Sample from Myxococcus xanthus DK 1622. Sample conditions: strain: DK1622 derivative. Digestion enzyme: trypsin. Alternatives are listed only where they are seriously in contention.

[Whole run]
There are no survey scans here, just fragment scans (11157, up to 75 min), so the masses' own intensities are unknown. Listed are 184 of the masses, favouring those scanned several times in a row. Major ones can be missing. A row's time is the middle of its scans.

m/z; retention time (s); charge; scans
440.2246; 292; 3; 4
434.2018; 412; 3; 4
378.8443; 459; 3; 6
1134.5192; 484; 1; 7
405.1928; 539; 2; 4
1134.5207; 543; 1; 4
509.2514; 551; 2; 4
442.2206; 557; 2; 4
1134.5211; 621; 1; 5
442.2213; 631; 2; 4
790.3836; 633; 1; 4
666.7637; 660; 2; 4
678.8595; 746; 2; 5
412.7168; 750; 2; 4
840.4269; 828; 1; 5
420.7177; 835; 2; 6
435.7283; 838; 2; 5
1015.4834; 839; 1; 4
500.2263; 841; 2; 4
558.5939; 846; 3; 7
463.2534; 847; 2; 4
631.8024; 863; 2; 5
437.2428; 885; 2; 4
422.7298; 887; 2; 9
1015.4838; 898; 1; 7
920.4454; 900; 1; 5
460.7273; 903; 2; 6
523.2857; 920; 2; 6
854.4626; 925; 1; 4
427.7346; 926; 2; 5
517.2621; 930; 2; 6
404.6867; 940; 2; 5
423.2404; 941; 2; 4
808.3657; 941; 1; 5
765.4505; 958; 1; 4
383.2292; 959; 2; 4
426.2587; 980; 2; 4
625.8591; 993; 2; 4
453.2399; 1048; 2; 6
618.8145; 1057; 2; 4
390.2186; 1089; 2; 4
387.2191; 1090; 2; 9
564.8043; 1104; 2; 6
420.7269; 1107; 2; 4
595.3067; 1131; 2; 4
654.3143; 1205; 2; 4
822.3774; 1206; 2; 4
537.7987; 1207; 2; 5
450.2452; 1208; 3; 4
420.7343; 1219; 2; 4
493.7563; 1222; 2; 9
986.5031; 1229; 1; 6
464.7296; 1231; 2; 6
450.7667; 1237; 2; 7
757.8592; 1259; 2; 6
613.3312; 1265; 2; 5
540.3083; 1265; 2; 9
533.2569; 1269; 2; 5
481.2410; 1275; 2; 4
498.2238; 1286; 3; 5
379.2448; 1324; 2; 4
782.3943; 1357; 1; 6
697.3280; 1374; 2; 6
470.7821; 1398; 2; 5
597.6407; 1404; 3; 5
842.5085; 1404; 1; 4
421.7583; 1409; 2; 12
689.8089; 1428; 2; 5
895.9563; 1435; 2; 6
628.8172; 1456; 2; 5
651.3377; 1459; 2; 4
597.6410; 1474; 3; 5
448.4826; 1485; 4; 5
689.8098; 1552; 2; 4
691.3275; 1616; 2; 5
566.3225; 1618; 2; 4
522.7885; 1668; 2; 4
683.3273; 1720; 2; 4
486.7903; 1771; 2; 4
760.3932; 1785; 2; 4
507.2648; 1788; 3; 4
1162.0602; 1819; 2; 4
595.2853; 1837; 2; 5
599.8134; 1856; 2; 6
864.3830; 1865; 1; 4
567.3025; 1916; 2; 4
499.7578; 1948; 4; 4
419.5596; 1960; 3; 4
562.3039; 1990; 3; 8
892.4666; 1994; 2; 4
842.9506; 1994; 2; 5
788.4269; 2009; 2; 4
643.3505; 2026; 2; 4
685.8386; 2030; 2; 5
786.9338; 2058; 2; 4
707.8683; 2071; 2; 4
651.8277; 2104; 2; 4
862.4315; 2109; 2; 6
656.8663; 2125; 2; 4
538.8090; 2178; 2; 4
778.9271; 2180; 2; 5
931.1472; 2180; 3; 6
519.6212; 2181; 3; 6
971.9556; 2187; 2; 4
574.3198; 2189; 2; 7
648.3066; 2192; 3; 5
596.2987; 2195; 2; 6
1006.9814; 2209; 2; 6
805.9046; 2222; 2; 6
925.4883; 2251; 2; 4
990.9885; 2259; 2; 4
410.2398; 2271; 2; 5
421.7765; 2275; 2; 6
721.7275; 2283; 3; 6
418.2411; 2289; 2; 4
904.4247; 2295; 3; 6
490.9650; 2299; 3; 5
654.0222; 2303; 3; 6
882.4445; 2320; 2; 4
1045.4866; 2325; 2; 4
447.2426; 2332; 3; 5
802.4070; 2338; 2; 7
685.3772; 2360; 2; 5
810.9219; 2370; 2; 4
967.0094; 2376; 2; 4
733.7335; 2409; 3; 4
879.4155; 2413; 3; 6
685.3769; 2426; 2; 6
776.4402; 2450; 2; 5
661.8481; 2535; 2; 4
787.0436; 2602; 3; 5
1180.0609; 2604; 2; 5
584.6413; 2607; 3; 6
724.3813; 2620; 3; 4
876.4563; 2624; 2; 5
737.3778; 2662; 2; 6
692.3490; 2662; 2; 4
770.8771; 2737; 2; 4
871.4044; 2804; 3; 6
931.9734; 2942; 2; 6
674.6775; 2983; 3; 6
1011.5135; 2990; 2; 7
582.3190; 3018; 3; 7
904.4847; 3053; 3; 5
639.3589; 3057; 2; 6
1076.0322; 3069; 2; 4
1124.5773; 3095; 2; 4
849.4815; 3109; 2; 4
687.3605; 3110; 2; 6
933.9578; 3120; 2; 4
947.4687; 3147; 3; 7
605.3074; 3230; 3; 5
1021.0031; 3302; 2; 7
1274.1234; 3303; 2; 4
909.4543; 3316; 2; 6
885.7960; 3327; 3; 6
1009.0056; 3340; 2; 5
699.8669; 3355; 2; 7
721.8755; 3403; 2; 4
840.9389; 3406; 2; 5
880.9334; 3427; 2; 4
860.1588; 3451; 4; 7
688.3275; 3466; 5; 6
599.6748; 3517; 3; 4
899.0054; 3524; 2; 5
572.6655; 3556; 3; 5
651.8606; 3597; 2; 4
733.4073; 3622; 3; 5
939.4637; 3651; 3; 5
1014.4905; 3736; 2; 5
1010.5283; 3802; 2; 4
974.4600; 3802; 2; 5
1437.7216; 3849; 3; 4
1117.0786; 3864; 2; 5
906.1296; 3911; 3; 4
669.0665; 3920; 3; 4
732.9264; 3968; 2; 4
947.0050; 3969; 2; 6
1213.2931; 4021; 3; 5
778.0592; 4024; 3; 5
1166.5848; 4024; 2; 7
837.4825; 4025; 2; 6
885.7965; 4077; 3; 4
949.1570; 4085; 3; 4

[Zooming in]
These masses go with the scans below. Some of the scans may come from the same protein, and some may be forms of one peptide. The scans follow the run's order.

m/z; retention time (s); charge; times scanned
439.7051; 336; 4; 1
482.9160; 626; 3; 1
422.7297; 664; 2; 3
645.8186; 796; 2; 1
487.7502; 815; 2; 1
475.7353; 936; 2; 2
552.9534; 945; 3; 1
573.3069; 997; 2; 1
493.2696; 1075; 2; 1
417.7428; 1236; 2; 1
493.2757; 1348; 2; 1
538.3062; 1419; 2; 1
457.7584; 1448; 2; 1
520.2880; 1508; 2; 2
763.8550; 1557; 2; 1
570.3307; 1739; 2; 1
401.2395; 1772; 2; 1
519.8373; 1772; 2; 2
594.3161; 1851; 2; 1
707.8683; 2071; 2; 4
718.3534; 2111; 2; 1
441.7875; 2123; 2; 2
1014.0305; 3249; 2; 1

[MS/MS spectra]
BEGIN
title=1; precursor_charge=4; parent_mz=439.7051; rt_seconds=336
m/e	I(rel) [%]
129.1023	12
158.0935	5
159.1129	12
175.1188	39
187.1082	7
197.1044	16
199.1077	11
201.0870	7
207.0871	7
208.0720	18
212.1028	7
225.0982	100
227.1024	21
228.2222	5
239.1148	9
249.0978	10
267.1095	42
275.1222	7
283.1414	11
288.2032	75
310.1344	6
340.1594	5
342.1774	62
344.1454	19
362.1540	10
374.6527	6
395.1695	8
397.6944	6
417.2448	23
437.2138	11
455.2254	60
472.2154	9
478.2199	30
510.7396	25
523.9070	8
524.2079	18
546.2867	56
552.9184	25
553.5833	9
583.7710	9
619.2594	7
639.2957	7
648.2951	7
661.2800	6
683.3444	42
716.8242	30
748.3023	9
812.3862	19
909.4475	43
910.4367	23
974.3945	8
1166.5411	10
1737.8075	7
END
Possible identities:
* VSHHEGAEPEHEELR (almost certain)
Annotated peaks: 225.0982 (internal SH) | 288.2032 (y(2)) | 342.1774 (y(5)^2) | 455.2254 (y(7)^2) | 546.2867 (y(4)) | 909.4475 (y(7)) | 267.1095 (internal HE) | 683.3444 (y(5)) | 175.1188 (y(1)) | 716.8242 (y(12)^2) | 478.2199 (y(12)^3) | 552.9184 (y(14)^3) | 510.7396 (y(8)-H2O^2) | 417.2448 (y(3)) | 227.1024 (internal EP) | 344.1454 (internal SHH-H2O) | 812.3862 (y(6)) | 197.1044 (internal SH-CO) | 159.1129 (a(2)) | 199.1077 (internal EP-CO) | 1166.5411 (y(10)) | 362.1540 (internal SHH) | 249.0978 (internal HE-H2O) | 583.7710 (y(10)^2) | 239.1148 (internal HE-CO) | 523.9070 (y(13)^3) | 395.1695 (internal HEGA) | 207.0871 (internal SH-H2O) | 639.2957 (y(11)-H2O^2) | 201.0870 (internal AE) | 187.1082 (b(2)) | 648.2951 (y(11)^2) | 661.2800 (b(12)-H2O^2) | 397.6944 (y(6)-H2O^2) | 158.0935 (y(1)-NH3)

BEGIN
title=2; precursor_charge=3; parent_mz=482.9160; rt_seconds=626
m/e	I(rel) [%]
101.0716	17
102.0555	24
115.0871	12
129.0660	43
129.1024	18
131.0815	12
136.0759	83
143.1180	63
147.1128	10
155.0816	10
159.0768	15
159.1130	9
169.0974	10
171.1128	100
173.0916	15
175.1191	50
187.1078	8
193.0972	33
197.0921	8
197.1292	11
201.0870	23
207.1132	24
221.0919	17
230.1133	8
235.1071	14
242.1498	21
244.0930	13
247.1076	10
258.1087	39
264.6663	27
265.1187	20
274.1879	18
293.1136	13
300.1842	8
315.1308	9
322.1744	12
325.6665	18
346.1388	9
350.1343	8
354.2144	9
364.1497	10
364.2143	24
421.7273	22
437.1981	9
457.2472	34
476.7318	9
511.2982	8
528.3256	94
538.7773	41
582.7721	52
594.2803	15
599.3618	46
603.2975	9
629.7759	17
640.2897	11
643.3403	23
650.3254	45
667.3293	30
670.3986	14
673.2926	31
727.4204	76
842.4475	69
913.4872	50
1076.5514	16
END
Possible identities:
* LGAEYADGAAPQKR (almost certain)
Annotated peaks: 171.1128 (b(2)) | 528.3256 (y(4)) | 136.0759 (Imm-Y) | 727.4204 (y(7)) | 842.4475 (y(8)) | 143.1180 (a(2)) | 175.1191 (y(1)) | 913.4872 (y(9)) | 599.3618 (y(5)) | 129.0660 (internal GA) | 538.7773 (y(10)^2) | 258.1087 (internal GAE) | 457.2472 (y(9)^2) | 667.3293 (y(13)^2) | 264.6663 (y(4)^2) | 364.2143 (y(7)^2) | 102.0555 (Imm-E) | 207.1132 (internal YA-CO) | 201.0870 (internal AE) | 421.7273 (y(8)^2) | 242.1498 (b(3)) | 265.1187 (internal EY-CO) | 101.0716 (Imm-Q) | 1076.5514 (y(10)) | 173.0916 (internal AE-CO) | 670.3986 (y(6)) | 235.1071 (internal YA) | 244.0930 (internal ADG) | 293.1136 (internal EY) | 364.1497 (internal AEY) | 169.0974 (internal AP) | 315.1308 (internal ADGA) | 354.2144 (internal PQK) | 603.2975 (y(11)^2) | 346.1388 (internal AEY-H2O) | 350.1343 (internal YAD) | 511.2982 (y(4)-NH3) | 300.1842 (y(5)^2)

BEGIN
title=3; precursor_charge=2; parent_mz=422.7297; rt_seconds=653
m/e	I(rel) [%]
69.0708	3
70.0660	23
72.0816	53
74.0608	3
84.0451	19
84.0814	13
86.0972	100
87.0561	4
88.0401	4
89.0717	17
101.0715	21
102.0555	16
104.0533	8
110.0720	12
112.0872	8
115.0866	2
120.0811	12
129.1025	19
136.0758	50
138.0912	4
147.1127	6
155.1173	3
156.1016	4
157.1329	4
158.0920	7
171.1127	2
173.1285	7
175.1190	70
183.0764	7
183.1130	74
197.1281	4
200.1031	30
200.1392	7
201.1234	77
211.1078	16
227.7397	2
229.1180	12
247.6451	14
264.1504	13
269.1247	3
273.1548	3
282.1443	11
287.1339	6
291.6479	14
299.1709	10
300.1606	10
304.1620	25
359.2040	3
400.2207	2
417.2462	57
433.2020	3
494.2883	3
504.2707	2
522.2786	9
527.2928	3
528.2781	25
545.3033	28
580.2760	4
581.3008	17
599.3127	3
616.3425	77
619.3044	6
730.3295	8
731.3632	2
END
Possible identities:
* EVAQLER (almost certain)
Annotated peaks: 86.0972 (Imm-L/I) | 616.3425 (y(5)) | 201.1234 (a(2)) | 175.1190 (y(1)) | 417.2462 (y(3)) | 72.0816 (Imm-V) | 200.1031 (internal AQ) | 545.3033 (y(4)) | 304.1620 (y(2)) | 528.2781 (y(4)-NH3) | 101.0715 (Imm-Q) | 84.0451 (Imm-E-H2O) | 211.1078 (b(2)-H2O) | 102.0555 (a(1)) | 264.1504 (y(4)-H2O^2) | 229.1180 (b(2)) | 282.1443 (b(3)-H2O) | 299.1709 (internal VAQ) | 112.0872 (Imm-R-NH3) | 158.0920 (y(1)-NH3) | 287.1339 (y(2)-NH3) | 527.2928 (y(4)-H2O) | 599.3127 (y(5)-NH3) | 273.1548 (y(4)^2) | 400.2207 (y(3)-NH3) | 171.1127 (internal VA)

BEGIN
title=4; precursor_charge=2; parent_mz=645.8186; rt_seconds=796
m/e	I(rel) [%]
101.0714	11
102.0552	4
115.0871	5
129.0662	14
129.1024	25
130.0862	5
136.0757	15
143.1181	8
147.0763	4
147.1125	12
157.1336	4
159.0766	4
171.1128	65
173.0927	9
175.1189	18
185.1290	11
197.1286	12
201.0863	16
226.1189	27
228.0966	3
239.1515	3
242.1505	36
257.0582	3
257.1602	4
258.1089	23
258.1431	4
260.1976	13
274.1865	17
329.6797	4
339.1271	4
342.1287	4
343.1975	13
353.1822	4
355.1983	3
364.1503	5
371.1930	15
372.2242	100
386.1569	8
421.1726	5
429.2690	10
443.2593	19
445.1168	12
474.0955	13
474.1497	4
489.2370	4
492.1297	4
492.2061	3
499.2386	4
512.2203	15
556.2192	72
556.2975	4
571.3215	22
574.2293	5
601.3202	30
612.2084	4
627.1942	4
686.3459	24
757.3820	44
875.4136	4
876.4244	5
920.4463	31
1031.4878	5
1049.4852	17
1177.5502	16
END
Relative to scan 2, this peptide measures about 156.10 Da lighter. The peaks in common include that scan's b(2) and b(3). Shifted by that mass: that scan's y(4) to 372.2242 (y(3) here), y(5) to 443.2593 (y(4) here), y(7) to 571.3215 (y(6) here), y(8) to 686.3459 (y(7) here), y(9) to 757.3820 (y(8) here).
Possible identities:
* LGAEYADGAAPQK (almost certain)
Annotated peaks: 372.2242 (y(3)) | 171.1128 (b(2)) | 757.3820 (y(8)) | 242.1505 (b(3)) | 920.4463 (y(9)) | 226.1189 (internal PQ) | 129.1024 (y(1)-H2O) | 686.3459 (y(7)) | 258.1089 (internal GAE) | 571.3215 (y(6)) | 443.2593 (y(4)) | 1049.4852 (y(10)) | 201.0863 (internal AE) | 1177.5502 (y(12)) | 371.1930 (b(4)) | 136.0757 (Imm-Y) | 129.0662 (internal GA) | 343.1975 (a(4)) | 147.1125 (y(1)) | 101.0714 (Imm-Q) | 173.0927 (internal AE-CO) | 143.1181 (a(2)) | 130.0862 (y(1)-NH3) | 421.1726 (internal GAEY) | 1031.4878 (y(10)-H2O) | 364.1503 (internal AEY) | 353.1822 (b(4)-H2O) | 257.1602 (y(2)-H2O) | 102.0552 (Imm-E) | 258.1431 (y(2)-NH3) | 355.1983 (y(3)-NH3)

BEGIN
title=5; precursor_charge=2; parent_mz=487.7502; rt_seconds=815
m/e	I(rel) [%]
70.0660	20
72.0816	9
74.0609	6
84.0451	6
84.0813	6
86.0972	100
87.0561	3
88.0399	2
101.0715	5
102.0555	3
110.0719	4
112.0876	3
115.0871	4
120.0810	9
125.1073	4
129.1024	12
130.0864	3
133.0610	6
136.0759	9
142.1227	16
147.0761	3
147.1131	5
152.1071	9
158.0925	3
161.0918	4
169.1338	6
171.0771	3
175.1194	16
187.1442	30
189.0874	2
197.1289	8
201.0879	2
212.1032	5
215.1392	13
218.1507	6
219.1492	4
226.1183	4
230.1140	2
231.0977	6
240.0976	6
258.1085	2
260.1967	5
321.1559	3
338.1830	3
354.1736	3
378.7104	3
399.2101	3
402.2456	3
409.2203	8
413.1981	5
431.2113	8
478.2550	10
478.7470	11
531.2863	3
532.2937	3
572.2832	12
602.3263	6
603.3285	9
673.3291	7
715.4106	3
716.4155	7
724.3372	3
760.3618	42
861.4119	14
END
Possible identities:
* LTSTYAYR (almost certain)
Annotated peaks: 86.0972 (Imm-L/I) | 760.3618 (y(6)) | 187.1442 (a(2)) | 175.1194 (y(1)) | 861.4119 (y(7)) | 215.1392 (b(2)) | 572.2832 (y(4)) | 478.7470 (parent-H2O^2) | 136.0759 (Imm-Y) | 197.1289 (b(2)-H2O) | 431.2113 (y(7)^2) | 409.2203 (y(3)) | 673.3291 (y(5)) | 74.0609 (Imm-T) | 161.0918 (internal TS-CO) | 338.1830 (y(2)) | 321.1559 (y(2)-NH3) | 158.0925 (y(1)-NH3) | 171.0771 (internal TS-H2O) | 112.0876 (Imm-R-NH3) | 189.0874 (internal TS)

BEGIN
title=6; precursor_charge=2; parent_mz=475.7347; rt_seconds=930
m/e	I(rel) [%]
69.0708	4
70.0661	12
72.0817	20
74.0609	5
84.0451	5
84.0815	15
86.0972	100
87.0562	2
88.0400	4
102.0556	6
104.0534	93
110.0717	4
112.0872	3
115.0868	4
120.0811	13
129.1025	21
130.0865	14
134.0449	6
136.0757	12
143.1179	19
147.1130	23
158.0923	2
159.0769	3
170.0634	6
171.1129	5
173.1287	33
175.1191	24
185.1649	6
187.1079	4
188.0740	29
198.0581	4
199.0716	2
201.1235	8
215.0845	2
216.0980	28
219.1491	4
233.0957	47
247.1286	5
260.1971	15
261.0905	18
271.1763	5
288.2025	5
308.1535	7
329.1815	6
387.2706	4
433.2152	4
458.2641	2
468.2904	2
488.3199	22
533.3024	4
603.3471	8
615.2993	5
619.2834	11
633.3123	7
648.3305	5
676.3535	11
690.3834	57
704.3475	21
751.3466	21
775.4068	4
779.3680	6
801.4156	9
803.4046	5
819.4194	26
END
Possible identities:
* MESDTVLR (almost certain)
Annotated peaks: 86.0972 (Imm-L/I) | 104.0534 (Imm-M) | 690.3834 (y(6)) | 233.0957 (a(2)) | 173.1287 (internal TV-CO) | 819.4194 (y(7)) | 175.1191 (y(1)) | 488.3199 (y(4)) | 72.0817 (Imm-V) | 261.0905 (b(2)) | 801.4156 (y(7)-H2O) | 603.3471 (y(5)) | 201.1235 (internal TV) | 102.0556 (Imm-E) | 84.0451 (Imm-E-H2O) | 288.2025 (y(2)) | 74.0609 (Imm-T) | 271.1763 (y(2)-NH3) | 88.0400 (Imm-D) | 387.2706 (y(3)) | 112.0872 (Imm-R-NH3) | 158.0923 (y(1)-NH3)

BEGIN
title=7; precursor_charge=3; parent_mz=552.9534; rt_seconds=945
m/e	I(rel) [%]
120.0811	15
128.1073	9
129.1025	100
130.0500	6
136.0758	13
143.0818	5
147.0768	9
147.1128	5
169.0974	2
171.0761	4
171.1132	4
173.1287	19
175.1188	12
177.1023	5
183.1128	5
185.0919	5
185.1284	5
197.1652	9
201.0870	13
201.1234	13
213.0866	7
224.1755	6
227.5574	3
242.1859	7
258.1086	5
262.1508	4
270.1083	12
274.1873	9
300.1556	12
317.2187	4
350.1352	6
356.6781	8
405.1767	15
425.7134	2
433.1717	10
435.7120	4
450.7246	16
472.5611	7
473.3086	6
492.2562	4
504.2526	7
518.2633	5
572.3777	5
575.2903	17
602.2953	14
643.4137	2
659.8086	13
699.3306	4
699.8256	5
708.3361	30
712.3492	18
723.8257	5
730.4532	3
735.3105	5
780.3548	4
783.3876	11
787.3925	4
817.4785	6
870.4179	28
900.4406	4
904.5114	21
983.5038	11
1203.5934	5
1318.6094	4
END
Possible identities:
* KLPDGYLSAHANQSR (almost certain)
Annotated peaks: 708.3361 (y(13)^2) | 870.4179 (y(8)) | 712.3492 (y(6)) | 575.2903 (y(5)) | 602.2953 (y(11)^2) | 136.0758 (Imm-Y) | 659.8086 (y(12)^2) | 175.1188 (y(1)) | 270.1083 (internal PDG) | 983.5038 (y(9)) | 783.3876 (y(7)) | 433.1717 (internal PDGY) | 356.6781 (y(6)^2) | 504.2526 (y(4)) | 472.5611 (y(13)^3) | 242.1859 (b(2)) | 224.1755 (b(2)-H2O) | 699.8256 (y(13)-NH3^2) | 1203.5934 (y(11)) | 435.7120 (y(8)^2) | 699.3306 (y(13)-H2O^2) | 1318.6094 (y(12)) | 492.2562 (y(9)^2) | 262.1508 (y(2))

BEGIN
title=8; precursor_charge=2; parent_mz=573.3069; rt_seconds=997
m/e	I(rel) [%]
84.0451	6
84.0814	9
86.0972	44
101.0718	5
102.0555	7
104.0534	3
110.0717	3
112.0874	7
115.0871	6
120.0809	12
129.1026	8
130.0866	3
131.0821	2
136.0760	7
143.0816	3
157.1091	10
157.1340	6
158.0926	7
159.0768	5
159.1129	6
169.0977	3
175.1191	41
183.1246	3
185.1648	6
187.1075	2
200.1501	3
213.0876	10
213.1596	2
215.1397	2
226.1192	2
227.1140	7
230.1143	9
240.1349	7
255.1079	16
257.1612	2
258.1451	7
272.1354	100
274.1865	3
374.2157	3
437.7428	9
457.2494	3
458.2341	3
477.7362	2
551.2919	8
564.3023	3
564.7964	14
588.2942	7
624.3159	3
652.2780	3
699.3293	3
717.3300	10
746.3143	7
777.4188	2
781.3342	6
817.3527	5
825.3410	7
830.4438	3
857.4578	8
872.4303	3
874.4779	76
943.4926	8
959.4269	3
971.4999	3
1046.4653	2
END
Possible identities:
* RDPPTGFTVR (almost certain)
Annotated peaks: 272.1354 (b(2)) | 874.4779 (y(8)) | 175.1191 (y(1)) | 255.1079 (b(2)-NH3) | 564.7964 (parent-NH3^2) | 120.0809 (Imm-F) | 157.1091 (y(1)-H2O) | 213.0876 (internal DP) | 437.7428 (y(8)^2) | 857.4578 (y(8)-NH3) | 158.0926 (y(1)-NH3) | 112.0874 (Imm-R-NH3) | 159.0768 (internal TG) | 564.3023 (parent-H2O^2) | 274.1865 (y(2)) | 971.4999 (b(9)) | 624.3159 (b(6)) | 872.4303 (b(8)) | 777.4188 (y(7)) | 477.7362 (b(9)-NH3^2) | 131.0821 (internal TG-CO) | 257.1612 (y(2)-NH3)

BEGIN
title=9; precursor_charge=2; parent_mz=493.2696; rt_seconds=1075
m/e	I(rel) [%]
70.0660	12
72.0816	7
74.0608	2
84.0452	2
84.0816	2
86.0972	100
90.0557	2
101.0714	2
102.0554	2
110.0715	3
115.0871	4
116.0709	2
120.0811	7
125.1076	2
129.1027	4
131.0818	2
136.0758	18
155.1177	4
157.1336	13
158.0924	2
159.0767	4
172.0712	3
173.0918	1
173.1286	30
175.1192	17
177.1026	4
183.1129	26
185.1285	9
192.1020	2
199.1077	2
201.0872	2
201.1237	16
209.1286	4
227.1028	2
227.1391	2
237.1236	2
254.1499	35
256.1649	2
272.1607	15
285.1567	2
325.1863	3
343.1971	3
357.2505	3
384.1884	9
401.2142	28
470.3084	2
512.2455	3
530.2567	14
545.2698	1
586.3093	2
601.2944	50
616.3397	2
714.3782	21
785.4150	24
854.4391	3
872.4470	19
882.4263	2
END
Possible identities:
* LSALAEPER (almost certain)
Annotated peaks: 86.0972 (Imm-L/I) | 601.2944 (y(5)) | 254.1499 (b(3)-H2O) | 173.1286 (a(2)) | 401.2142 (y(3)) | 183.1129 (b(2)-H2O) | 785.4150 (y(7)) | 714.3782 (y(6)) | 872.4470 (y(8)) | 175.1192 (y(1)) | 201.1237 (b(2)) | 272.1607 (b(3)) | 530.2567 (y(4)) | 157.1336 (internal AL-CO) | 70.0660 (Imm-P) | 384.1884 (y(3)-NH3) | 185.1285 (internal AL) | 159.0767 (internal SA) | 343.1971 (internal SALA) | 854.4391 (y(8)-H2O) | 512.2455 (y(4)-H2O) | 131.0818 (internal SA-CO) | 256.1649 (internal ALA) | 84.0452 (Imm-E-H2O) | 102.0554 (Imm-E) | 227.1028 (internal EP) | 158.0924 (y(1)-NH3) | 201.0872 (internal AE) | 199.1077 (internal EP-CO) | 173.0918 (internal AE-CO)

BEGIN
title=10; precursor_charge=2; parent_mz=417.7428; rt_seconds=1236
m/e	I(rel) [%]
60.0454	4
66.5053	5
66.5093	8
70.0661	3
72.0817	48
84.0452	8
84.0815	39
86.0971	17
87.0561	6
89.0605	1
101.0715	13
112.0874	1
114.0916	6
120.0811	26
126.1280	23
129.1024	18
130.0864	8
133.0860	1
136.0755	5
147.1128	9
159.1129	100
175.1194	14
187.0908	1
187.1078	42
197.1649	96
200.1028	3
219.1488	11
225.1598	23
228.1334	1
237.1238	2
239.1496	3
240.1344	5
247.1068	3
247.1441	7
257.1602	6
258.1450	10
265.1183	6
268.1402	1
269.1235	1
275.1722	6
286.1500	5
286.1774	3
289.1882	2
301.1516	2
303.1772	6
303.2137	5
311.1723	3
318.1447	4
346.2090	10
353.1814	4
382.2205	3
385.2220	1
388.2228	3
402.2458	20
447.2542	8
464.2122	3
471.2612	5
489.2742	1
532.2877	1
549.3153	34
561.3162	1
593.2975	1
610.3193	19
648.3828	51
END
Possible identities:
* SVVFVQR (highly likely)
Annotated peaks: 159.1129 (a(2)) | 648.3828 (y(5)) | 72.0817 (Imm-V) | 187.1078 (b(2)) | 549.3153 (y(4)) | 120.0811 (Imm-F) | 402.2458 (y(3)) | 175.1194 (y(1)) | 101.0715 (Imm-Q) | 219.1488 (internal VF-CO) | 84.0452 (Imm-Q-NH3) | 247.1441 (internal VF) | 303.1772 (y(2)) | 286.1500 (y(2)-NH3) | 60.0454 (a(1)) | 286.1774 (b(3)) | 532.2877 (y(4)-NH3) | 112.0874 (Imm-R-NH3) | 385.2220 (y(3)-NH3) | 228.1334 (internal VQ)

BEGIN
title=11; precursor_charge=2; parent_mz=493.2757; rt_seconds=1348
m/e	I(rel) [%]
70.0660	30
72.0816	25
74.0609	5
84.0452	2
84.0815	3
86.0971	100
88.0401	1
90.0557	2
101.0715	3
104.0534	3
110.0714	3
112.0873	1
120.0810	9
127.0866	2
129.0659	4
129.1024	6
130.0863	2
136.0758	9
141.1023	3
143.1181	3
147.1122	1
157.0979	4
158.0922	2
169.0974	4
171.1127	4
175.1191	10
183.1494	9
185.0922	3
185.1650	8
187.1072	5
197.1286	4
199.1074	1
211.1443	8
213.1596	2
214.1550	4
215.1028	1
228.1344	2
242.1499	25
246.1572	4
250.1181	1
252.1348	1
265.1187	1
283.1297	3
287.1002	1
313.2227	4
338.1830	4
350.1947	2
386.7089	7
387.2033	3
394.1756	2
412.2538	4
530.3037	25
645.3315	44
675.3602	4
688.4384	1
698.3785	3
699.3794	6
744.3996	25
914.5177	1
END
Possible identities:
* AGLVDGNLAR (almost certain)
Annotated peaks: 86.0971 (Imm-L/I) | 645.3315 (y(6)) | 72.0816 (Imm-V) | 242.1499 (b(3)) | 530.3037 (y(5)) | 744.3996 (y(7)) | 175.1191 (y(1)) | 185.1650 (internal LV-CO) | 187.1072 (internal VD-CO) | 171.1127 (internal GL) | 129.0659 (b(2)) | 246.1572 (y(2)) | 214.1550 (a(3)) | 143.1181 (internal GL-CO) | 101.0715 (a(2)) | 158.0922 (y(1)-NH3) | 213.1596 (internal LV) | 228.1344 (internal NL) | 215.1028 (internal VD) | 287.1002 (internal DGN) | 88.0401 (Imm-D) | 112.0873 (Imm-R-NH3)

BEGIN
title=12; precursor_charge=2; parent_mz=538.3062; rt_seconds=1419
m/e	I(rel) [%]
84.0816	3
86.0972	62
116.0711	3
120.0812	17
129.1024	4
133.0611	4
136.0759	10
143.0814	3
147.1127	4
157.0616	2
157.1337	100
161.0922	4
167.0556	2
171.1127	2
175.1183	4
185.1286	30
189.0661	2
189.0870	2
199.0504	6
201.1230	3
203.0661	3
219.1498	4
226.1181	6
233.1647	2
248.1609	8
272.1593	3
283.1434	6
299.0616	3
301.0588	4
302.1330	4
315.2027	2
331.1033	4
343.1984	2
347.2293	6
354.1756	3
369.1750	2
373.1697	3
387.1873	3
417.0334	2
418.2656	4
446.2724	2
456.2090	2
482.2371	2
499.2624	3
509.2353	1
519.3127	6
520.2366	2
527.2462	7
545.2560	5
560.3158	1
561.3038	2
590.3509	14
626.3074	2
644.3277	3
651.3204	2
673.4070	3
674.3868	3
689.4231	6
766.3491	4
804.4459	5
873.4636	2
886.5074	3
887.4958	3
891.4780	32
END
Possible identities:
* AISDVATAVTK (highly likely)
Annotated peaks: 157.1337 (a(2)) | 86.0972 (Imm-L/I) | 891.4780 (y(9)) | 185.1286 (b(2)) | 590.3509 (y(6)) | 248.1609 (y(2)) | 519.3127 (y(5)) | 689.4231 (y(7)) | 347.2293 (y(3)) | 804.4459 (y(8)) | 147.1127 (y(1)) | 418.2656 (y(4)) | 302.1330 (internal SDV) | 129.1024 (y(1)-H2O) | 272.1593 (b(3)) | 373.1697 (internal SDVA) | 201.1230 (internal IS) | 387.1873 (b(4)) | 203.0661 (internal SD) | 84.0816 (Imm-K-NH3) | 873.4636 (y(9)-H2O) | 343.1984 (internal VATA) | 171.1127 (internal VA) | 369.1750 (b(4)-H2O)

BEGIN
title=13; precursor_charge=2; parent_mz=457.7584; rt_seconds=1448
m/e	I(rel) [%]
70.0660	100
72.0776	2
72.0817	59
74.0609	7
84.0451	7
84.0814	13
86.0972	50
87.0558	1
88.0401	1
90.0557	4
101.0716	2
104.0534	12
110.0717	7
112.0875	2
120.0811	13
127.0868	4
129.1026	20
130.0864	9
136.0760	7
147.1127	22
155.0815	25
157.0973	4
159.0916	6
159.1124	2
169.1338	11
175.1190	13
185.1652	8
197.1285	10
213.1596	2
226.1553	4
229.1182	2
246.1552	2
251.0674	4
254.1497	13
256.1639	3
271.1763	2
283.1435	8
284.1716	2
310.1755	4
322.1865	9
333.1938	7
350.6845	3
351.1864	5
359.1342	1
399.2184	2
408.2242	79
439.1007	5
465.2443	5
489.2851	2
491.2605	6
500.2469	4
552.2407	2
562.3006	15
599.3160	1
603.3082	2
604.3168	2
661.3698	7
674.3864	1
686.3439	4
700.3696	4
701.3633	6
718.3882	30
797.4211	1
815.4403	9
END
Possible identities:
* VPGVAGTWK (almost certain)
Annotated peaks: 70.0660 (Imm-P) | 408.2242 (y(8)^2) | 72.0817 (Imm-V) | 718.3882 (y(7)) | 155.0815 (internal PG) | 147.1127 (y(1)) | 129.1026 (y(1)-H2O) | 562.3006 (y(5)) | 254.1497 (b(3)) | 84.0814 (Imm-K-NH3) | 169.1338 (a(2)) | 197.1285 (b(2)) | 130.0864 (y(1)-NH3) | 815.4403 (y(8)) | 661.3698 (y(6)) | 74.0609 (Imm-T) | 333.1938 (y(2)) | 159.0916 (Imm-W) | 491.2605 (y(4)) | 701.3633 (y(7)-NH3) | 351.1864 (y(7)-NH3^2) | 127.0868 (internal PG-CO) | 226.1553 (a(3)) | 157.0973 (internal GV) | 399.2184 (y(8)-H2O^2)

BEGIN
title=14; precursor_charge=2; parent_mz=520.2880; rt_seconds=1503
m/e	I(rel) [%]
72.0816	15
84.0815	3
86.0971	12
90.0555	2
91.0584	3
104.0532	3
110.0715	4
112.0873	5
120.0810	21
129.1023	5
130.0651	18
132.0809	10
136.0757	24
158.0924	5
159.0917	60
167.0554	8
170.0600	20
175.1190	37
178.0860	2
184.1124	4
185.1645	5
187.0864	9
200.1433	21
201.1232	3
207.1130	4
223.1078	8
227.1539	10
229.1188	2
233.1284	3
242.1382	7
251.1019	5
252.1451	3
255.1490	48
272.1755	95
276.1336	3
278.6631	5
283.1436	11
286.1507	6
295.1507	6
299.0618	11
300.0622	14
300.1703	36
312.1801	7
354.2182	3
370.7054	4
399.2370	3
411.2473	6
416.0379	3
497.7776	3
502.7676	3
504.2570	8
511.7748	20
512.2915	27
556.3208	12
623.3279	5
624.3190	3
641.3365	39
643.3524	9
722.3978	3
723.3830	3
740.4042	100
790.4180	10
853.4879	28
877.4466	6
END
Possible identities:
* WLVETVHR (almost certain)
Annotated peaks: 740.4042 (y(6)) | 272.1755 (a(2)) | 159.0917 (Imm-W) | 641.3365 (y(5)) | 175.1190 (y(1)) | 300.1703 (b(2)) | 853.4879 (y(7)) | 512.2915 (y(4)) | 511.7748 (parent-NH3^2) | 72.0816 (Imm-V) | 86.0971 (Imm-L/I) | 312.1801 (y(2)) | 411.2473 (y(3)) | 295.1507 (y(2)-NH3) | 623.3279 (y(5)-H2O) | 158.0924 (y(1)-NH3) | 112.0873 (Imm-R-NH3) | 110.0715 (Imm-H) | 370.7054 (y(6)^2) | 723.3830 (y(6)-NH3) | 399.2370 (b(3)) | 722.3978 (y(6)-H2O) | 201.1232 (internal TV) | 229.1188 (internal VE)

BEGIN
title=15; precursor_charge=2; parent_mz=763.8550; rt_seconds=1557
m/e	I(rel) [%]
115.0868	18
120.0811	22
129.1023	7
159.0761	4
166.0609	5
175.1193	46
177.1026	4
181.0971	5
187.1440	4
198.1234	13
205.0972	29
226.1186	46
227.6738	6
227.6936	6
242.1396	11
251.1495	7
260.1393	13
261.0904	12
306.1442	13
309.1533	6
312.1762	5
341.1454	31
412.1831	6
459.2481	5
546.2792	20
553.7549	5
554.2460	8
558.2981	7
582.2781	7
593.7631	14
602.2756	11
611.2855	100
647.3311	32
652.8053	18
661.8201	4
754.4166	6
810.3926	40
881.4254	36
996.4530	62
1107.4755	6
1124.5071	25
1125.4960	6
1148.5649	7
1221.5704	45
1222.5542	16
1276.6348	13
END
Possible identities:
* FGTPQDAYTSFHR (almost certain)
Annotated peaks: 611.2855 (y(10)^2) | 996.4530 (y(8)) | 226.1186 (internal PQ) | 175.1193 (y(1)) | 1221.5704 (y(10)) | 810.3926 (y(6)) | 881.4254 (y(7)) | 647.3311 (y(5)) | 341.1454 (internal PQD) | 205.0972 (b(2)) | 1124.5071 (y(9)) | 120.0811 (Imm-F) | 546.2792 (y(4)) | 652.8053 (y(11)-H2O^2) | 306.1442 (b(3)) | 198.1234 (internal PQ-CO) | 602.2756 (y(10)-H2O^2) | 554.2460 (y(9)-NH3^2) | 412.1831 (internal PQDA) | 1107.4755 (y(9)-NH3) | 459.2481 (y(3)) | 553.7549 (y(9)-H2O^2) | 312.1762 (y(2)) | 661.8201 (y(11)^2) | 159.0761 (internal GT) | 177.1026 (a(2))

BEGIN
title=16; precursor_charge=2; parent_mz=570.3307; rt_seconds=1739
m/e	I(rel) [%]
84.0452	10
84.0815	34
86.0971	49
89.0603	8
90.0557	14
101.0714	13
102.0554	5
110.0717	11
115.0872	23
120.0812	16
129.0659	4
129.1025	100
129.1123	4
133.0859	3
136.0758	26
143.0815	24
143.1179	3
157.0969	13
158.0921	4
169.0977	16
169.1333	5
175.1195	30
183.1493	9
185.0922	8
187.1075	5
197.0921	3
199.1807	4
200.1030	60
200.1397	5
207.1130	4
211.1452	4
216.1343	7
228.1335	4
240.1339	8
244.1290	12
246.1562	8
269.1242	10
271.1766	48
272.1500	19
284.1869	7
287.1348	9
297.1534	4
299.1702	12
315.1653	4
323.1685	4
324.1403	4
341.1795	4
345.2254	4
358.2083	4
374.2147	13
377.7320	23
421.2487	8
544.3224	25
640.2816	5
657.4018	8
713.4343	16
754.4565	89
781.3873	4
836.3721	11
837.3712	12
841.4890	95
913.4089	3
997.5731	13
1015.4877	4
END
Possible identities:
* AAGVSPLGIAQR (almost certain)
Annotated peaks: 129.1025 (internal GV-CO) | 841.4890 (y(8)) | 754.4565 (y(7)) | 200.1030 (b(3)) | 86.0971 (Imm-L/I) | 271.1766 (a(4)) | 175.1195 (y(1)) | 544.3224 (y(5)) | 143.0815 (b(2)) | 377.7320 (y(7)^2) | 115.0872 (a(2)) | 169.0977 (internal VS-H2O) | 997.5731 (y(10)) | 374.2147 (y(3)) | 157.0969 (internal GV) | 101.0714 (Imm-Q) | 299.1702 (b(4)) | 244.1290 (internal GVS) | 84.0452 (Imm-Q-NH3) | 183.1493 (internal PL-CO) | 421.2487 (y(8)^2) | 657.4018 (y(6)) | 185.0922 (internal SP) | 187.1075 (internal VS) | 158.0921 (y(1)-NH3) | 211.1452 (internal PL) | 341.1795 (internal GVSP) | 315.1653 (internal AGVS) | 129.1123 (Imm-R) | 228.1335 (internal AGV) | 129.0659 (internal AG)

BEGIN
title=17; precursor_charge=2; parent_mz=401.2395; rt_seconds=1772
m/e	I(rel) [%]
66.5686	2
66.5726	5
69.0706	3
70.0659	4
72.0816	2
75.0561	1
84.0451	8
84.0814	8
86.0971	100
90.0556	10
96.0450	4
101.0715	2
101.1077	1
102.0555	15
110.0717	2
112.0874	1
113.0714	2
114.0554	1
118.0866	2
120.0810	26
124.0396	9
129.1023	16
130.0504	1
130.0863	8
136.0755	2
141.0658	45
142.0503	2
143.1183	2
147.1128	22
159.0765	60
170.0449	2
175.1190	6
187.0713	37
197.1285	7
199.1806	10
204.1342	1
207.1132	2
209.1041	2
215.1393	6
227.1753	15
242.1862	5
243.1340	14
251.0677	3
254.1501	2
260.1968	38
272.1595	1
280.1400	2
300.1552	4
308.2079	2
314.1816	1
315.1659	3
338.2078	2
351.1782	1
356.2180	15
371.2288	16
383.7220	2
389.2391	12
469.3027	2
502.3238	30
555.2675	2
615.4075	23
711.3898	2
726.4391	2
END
Possible identities:
* GEILELK (almost certain)
Annotated peaks: 86.0971 (Imm-L/I) | 159.0765 (a(2)) | 260.1968 (y(2)) | 187.0713 (b(2)) | 502.3238 (y(4)) | 615.4075 (y(5)) | 147.1128 (y(1)) | 129.1023 (y(1)-H2O) | 371.2288 (y(3)-H2O) | 102.0555 (Imm-E) | 227.1753 (internal IL) | 356.2180 (internal EIL) | 243.1340 (internal EI) | 389.2391 (y(3)) | 199.1806 (internal IL-CO) | 130.0863 (y(1)-NH3) | 84.0814 (Imm-K-NH3) | 84.0451 (Imm-E-H2O) | 215.1393 (internal EI-CO) | 242.1862 (y(2)-H2O) | 300.1552 (b(3)) | 308.2079 (y(5)^2) | 338.2078 (internal EIL-H2O) | 726.4391 (y(6)-H2O) | 469.3027 (internal ILEL) | 101.1077 (Imm-K) | 272.1595 (a(3))

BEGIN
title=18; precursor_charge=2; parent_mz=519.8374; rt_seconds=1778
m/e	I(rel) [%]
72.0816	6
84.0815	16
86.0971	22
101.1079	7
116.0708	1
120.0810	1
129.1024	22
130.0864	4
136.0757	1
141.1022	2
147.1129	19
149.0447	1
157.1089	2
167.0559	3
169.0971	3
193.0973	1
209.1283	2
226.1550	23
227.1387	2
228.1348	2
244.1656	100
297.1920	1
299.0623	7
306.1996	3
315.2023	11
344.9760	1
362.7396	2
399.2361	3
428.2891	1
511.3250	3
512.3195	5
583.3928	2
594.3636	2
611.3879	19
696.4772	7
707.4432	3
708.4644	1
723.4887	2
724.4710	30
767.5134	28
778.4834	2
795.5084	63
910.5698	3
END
Possible identities:
* RIEIVLAPK (almost certain)
Annotated peaks: 244.1656 (y(2)) | 795.5084 (b(7)) | 724.4710 (b(6)) | 767.5134 (a(7)) | 226.1550 (y(2)-H2O) | 129.1024 (y(1)-H2O) | 86.0971 (Imm-L/I) | 147.1129 (y(1)) | 611.3879 (b(5)) | 84.0815 (Imm-K-NH3) | 315.2023 (y(3)) | 696.4772 (a(6)) | 101.1079 (Imm-K) | 72.0816 (Imm-V) | 512.3195 (b(4)) | 130.0864 (y(1)-NH3) | 399.2361 (b(3)) | 511.3250 (parent-NH3^2) | 169.0971 (internal AP) | 707.4432 (b(6)-NH3) | 306.1996 (b(5)^2) | 141.1022 (internal AP-CO) | 227.1387 (y(2)-NH3) | 583.3928 (a(5)) | 362.7396 (b(6)^2) | 778.4834 (b(7)-NH3) | 594.3636 (b(5)-NH3) | 428.2891 (y(4)) | 297.1920 (b(5)-H2O^2)

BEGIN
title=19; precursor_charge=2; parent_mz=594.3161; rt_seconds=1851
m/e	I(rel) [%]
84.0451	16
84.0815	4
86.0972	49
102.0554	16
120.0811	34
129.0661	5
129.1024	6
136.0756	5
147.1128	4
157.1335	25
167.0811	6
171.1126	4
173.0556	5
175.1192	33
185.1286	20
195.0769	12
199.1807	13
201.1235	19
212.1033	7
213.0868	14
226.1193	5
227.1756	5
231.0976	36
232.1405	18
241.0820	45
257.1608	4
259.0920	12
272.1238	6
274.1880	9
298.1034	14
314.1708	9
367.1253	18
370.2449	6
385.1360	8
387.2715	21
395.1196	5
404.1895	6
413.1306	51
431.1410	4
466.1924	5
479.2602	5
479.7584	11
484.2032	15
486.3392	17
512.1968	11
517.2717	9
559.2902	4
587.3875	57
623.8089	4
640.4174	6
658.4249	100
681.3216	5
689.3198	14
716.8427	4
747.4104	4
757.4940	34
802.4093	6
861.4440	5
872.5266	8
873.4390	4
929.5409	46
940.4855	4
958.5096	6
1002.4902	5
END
Possible identities:
* EEGDVATVLVR (almost certain)
Annotated peaks: 658.4249 (y(6)) | 587.3875 (y(5)) | 413.1306 (b(4)-H2O) | 86.0972 (Imm-L/I) | 929.5409 (y(9)) | 241.0820 (b(2)-H2O) | 231.0976 (a(2)) | 757.4940 (y(7)) | 175.1192 (y(1)) | 387.2715 (y(3)) | 201.1235 (internal TV) | 486.3392 (y(4)) | 102.0554 (a(1)) | 84.0451 (Imm-E-H2O) | 298.1034 (b(3)-H2O) | 259.0920 (b(2)) | 512.1968 (b(5)-H2O) | 274.1880 (y(2)) | 872.5266 (y(8)) | 370.2449 (y(3)-NH3) | 640.4174 (y(6)-H2O) | 272.1238 (internal GDV) | 173.0556 (internal GD) | 257.1608 (y(2)-NH3) | 431.1410 (b(4)) | 171.1126 (internal VA)

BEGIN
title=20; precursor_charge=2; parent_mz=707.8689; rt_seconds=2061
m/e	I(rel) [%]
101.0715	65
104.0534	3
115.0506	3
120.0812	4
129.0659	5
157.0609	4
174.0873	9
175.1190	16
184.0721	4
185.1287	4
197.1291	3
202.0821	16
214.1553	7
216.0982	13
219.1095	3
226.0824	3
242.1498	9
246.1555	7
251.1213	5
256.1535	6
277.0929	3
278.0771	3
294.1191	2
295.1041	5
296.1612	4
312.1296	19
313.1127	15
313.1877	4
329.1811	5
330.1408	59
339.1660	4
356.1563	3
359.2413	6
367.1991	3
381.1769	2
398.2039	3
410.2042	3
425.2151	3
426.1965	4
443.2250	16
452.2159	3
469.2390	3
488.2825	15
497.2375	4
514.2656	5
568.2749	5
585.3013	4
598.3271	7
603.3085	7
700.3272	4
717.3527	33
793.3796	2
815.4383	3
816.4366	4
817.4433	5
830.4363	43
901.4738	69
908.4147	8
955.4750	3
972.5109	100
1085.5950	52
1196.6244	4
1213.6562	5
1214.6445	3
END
Possible identities:
* NSQLAALNDELAR (almost certain)
Annotated peaks: 972.5109 (y(9)) | 901.4738 (y(8)) | 101.0715 (Imm-Q) | 330.1408 (b(3)) | 1085.5950 (y(10)) | 830.4363 (y(7)) | 717.3527 (y(6)) | 312.1296 (b(3)-H2O) | 443.2250 (b(4)) | 202.0821 (b(2)) | 175.1190 (y(1)) | 313.1127 (b(3)-NH3) | 488.2825 (y(4)) | 216.0982 (internal SQ) | 174.0873 (a(2)) | 242.1498 (internal QL) | 246.1555 (y(2)) | 598.3271 (y(11)-H2O^2) | 603.3085 (y(5)) | 214.1553 (internal QL-CO) | 359.2413 (y(3)) | 1213.6562 (y(11)) | 568.2749 (b(6)-NH3) | 329.1811 (internal SQL) | 514.2656 (b(5)) | 585.3013 (b(6)) | 313.1877 (internal QLA) | 497.2375 (b(5)-NH3) | 185.1287 (internal LA) | 1196.6244 (y(11)-NH3) | 426.1965 (b(4)-NH3) | 700.3272 (y(6)-NH3) | 184.0721 (b(2)-H2O) | 425.2151 (b(4)-H2O)

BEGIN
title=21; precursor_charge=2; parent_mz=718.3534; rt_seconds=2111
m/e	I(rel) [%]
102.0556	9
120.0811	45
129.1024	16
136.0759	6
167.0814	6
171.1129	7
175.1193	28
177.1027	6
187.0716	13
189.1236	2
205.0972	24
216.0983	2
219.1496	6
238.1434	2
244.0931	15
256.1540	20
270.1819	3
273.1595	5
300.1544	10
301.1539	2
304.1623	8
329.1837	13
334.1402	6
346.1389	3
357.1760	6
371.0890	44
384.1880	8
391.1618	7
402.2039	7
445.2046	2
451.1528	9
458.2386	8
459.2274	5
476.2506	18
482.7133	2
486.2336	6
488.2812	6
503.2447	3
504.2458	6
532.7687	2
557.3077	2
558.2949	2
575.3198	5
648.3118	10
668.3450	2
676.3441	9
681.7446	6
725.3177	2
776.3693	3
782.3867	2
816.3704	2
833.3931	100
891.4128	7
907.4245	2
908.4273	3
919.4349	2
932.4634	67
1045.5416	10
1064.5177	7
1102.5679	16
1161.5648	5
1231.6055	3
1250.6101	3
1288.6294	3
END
Possible identities:
* FGEGLVGQC[+57.0215]ALER (almost certain)
Annotated peaks: 833.3931 (y(7)) | 932.4634 (y(8)) | 120.0811 (Imm-F) | 175.1193 (y(1)) | 205.0972 (b(2)) | 476.2506 (a(5)) | 1102.5679 (y(10)) | 244.0931 (internal GEG) | 187.0716 (internal GE) | 648.3118 (y(5)) | 1045.5416 (y(9)) | 300.1544 (internal EGL) | 102.0556 (Imm-E) | 304.1623 (y(2)) | 391.1618 (b(4)) | 171.1129 (internal GL) | 486.2336 (b(5)-H2O) | 357.1760 (internal GEGL) | 488.2812 (y(4)) | 334.1402 (b(3)) | 504.2458 (b(5)) | 177.1027 (a(2)) | 776.3693 (y(6)) | 1231.6055 (y(11)) | 1288.6294 (y(12)) | 270.1819 (internal GLV) | 816.3704 (y(7)-NH3)

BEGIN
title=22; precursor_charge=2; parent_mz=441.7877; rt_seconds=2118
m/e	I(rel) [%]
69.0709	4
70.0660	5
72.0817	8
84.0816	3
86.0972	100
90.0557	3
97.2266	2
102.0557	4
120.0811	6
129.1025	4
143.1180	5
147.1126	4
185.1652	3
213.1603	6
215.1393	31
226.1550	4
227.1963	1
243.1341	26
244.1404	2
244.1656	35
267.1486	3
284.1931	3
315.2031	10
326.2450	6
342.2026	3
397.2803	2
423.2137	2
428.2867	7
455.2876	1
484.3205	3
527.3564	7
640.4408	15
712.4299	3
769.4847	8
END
Compared with scan 18, the neutral mass is about 156.10 Da lighter. Shared peaks include that scan's y(1), y(2), y(3) and y(4). Moved by the same mass: scan 18's b(3) to 243.1341 (b(2) here), b(5) to 455.2876 (b(4) here).
Possible identities:
* IEIVLAPK (almost certain)
Annotated peaks: 86.0972 (Imm-L/I) | 244.1656 (y(2)) | 215.1393 (a(2)) | 243.1341 (b(2)) | 640.4408 (y(6)) | 315.2031 (y(3)) | 769.4847 (y(7)) | 72.0817 (Imm-V) | 428.2867 (y(4)) | 527.3564 (y(5)) | 213.1603 (internal IV) | 326.2450 (internal IVL) | 70.0660 (Imm-P) | 226.1550 (y(2)-H2O) | 129.1025 (y(1)-H2O) | 147.1126 (y(1)) | 102.0557 (Imm-E) | 342.2026 (internal EIV) | 185.1652 (internal IV-CO) | 84.0816 (Imm-K-NH3) | 244.1404 (b(2) iso1) | 397.2803 (internal IVLA) | 455.2876 (b(4))

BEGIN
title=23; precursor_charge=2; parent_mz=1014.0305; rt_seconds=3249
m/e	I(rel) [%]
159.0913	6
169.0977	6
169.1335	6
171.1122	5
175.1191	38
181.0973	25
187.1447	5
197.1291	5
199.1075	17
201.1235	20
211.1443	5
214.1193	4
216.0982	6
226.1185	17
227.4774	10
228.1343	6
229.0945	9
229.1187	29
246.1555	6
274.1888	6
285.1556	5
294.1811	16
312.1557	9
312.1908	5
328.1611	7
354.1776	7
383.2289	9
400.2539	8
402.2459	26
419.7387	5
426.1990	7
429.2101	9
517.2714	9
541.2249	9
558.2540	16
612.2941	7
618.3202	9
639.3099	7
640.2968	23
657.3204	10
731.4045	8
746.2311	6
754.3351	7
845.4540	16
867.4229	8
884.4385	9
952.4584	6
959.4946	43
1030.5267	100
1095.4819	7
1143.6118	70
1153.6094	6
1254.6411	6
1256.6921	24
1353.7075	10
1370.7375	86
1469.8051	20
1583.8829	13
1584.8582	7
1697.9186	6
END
Possible identities:
* DLTNNVNLLANNLTDQVR (almost certain)
Annotated peaks: 1030.5267 (y(9)) | 1370.7375 (y(12)) | 1143.6118 (y(10)) | 959.4946 (y(8)) | 175.1191 (y(1)) | 229.1187 (b(2)) | 402.2459 (y(3)) | 1256.6921 (y(11)) | 640.2968 (b(6)-NH3) | 201.1235 (a(2)) | 1469.8051 (y(13)) | 845.4540 (y(7)) | 558.2540 (b(5)) | 657.3204 (b(6)) | 1353.7075 (y(12)-NH3) | 541.2249 (b(5)-NH3) | 429.2101 (internal TNNV) | 884.4385 (b(8)) | 517.2714 (y(4)) | 312.1557 (b(3)-H2O) | 229.0945 (internal NN) | 618.3202 (y(5)) | 731.4045 (y(6)) | 867.4229 (b(8)-NH3) | 754.3351 (b(7)-NH3) | 426.1990 (b(4)-H2O) | 328.1611 (internal NNV) | 639.3099 (b(6)-H2O) | 228.1343 (internal NL) | 274.1888 (y(2)) | 216.0982 (internal TN) | 214.1193 (internal NV)

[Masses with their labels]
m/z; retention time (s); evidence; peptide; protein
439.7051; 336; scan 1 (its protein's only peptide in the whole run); VSHHEGAEPEHEELR; Uncharacterized protein (Q1D3U8) (rests on one peptide)
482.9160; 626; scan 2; LGAEYADGAAPQKR; Dipeptidase (Q1CY13)
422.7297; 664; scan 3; EVAQLER; rpsB
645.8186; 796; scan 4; LGAEYADGAAPQK; Dipeptidase (Q1CY13)
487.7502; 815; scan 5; LTSTYAYR; histidine kinase (Q1CXM1)
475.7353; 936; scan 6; MESDTVLR; ABC transporter, ATP-binding protein (Q1D7G4)
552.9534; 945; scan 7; KLPDGYLSAHANQSR; Dipeptidase (Q1CY13)
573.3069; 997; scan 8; RDPPTGFTVR; PQQ enzyme repeat domain protein (Q1D5X3)
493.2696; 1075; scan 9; LSALAEPER; ABC transporter, ATP-binding protein (Q1D7G4)
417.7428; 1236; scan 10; SVVFVQR; Lipoprotein (Q1DFL0)
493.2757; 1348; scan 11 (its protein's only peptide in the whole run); AGLVDGNLAR; Probable membrane transporter protein (Q1DDA5) (rests on one peptide)
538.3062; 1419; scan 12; AISDVATAVTK; histidine kinase (Q1CXM1)
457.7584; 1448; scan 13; VPGVAGTWK; histidine kinase (Q1CXM1)
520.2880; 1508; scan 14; WLVETVHR; htpX
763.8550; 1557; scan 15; FGTPQDAYTSFHR; Lipoprotein (Q1D094)
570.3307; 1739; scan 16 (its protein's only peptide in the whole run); AAGVSPLGIAQR; Efflux transporter, AcrB/AcrD/AcrF family, inner membrane component (Q1DEI8) (rests on one peptide)
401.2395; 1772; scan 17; GEILELK; histidine kinase (Q1CXM1)
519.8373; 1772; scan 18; RIEIVLAPK; Chemotaxis protein MotB (Q1DE07)
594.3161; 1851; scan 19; EEGDVATVLVR; Lipoprotein (Q1D094)
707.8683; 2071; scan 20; NSQLAALNDELAR; Chemotaxis protein MotB (Q1DE07)
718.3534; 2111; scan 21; FGEGLVGQC[+57.0215]ALER; histidine kinase (Q1CXM1)
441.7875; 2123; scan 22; IEIVLAPK; Chemotaxis protein MotB (Q1DE07)
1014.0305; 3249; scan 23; DLTNNVNLLANNLTDQVR; histidine kinase (Q1CXM1)

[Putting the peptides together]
- Scans 2, 4 and 7: 3 peptides of Dipeptidase (MXAN_6589, Q1CY13). These scans cover residues 190-204 and 273-286 of its 567 residues.
- Scans 5, 12, 13, 17, 21 and 23: 6 peptides of histidine kinase (MXAN_6735, Q1CXM1). These scans cover residues 586-592, 720-746, 1483-1493, 1589-1596 and 1607-1619 of its 2478 residues.
- Scans 6 and 9: 2 peptides of ABC transporter, ATP-binding protein (MXAN_3208, Q1D7G4). These scans cover residues 104-112 and 251-258 of its 302 residues.
- Scans 15 and 19: 2 peptides of Lipoprotein (MXAN_5792, Q1D094). These scans cover residues 27-39 and 102-112 of its 139 residues.
- Scans 18, 20 and 22: 3 peptides of Chemotaxis protein MotB (MXAN_0855, Q1DE07). These scans cover residues 94-106 and 259-267 of its 267 residues.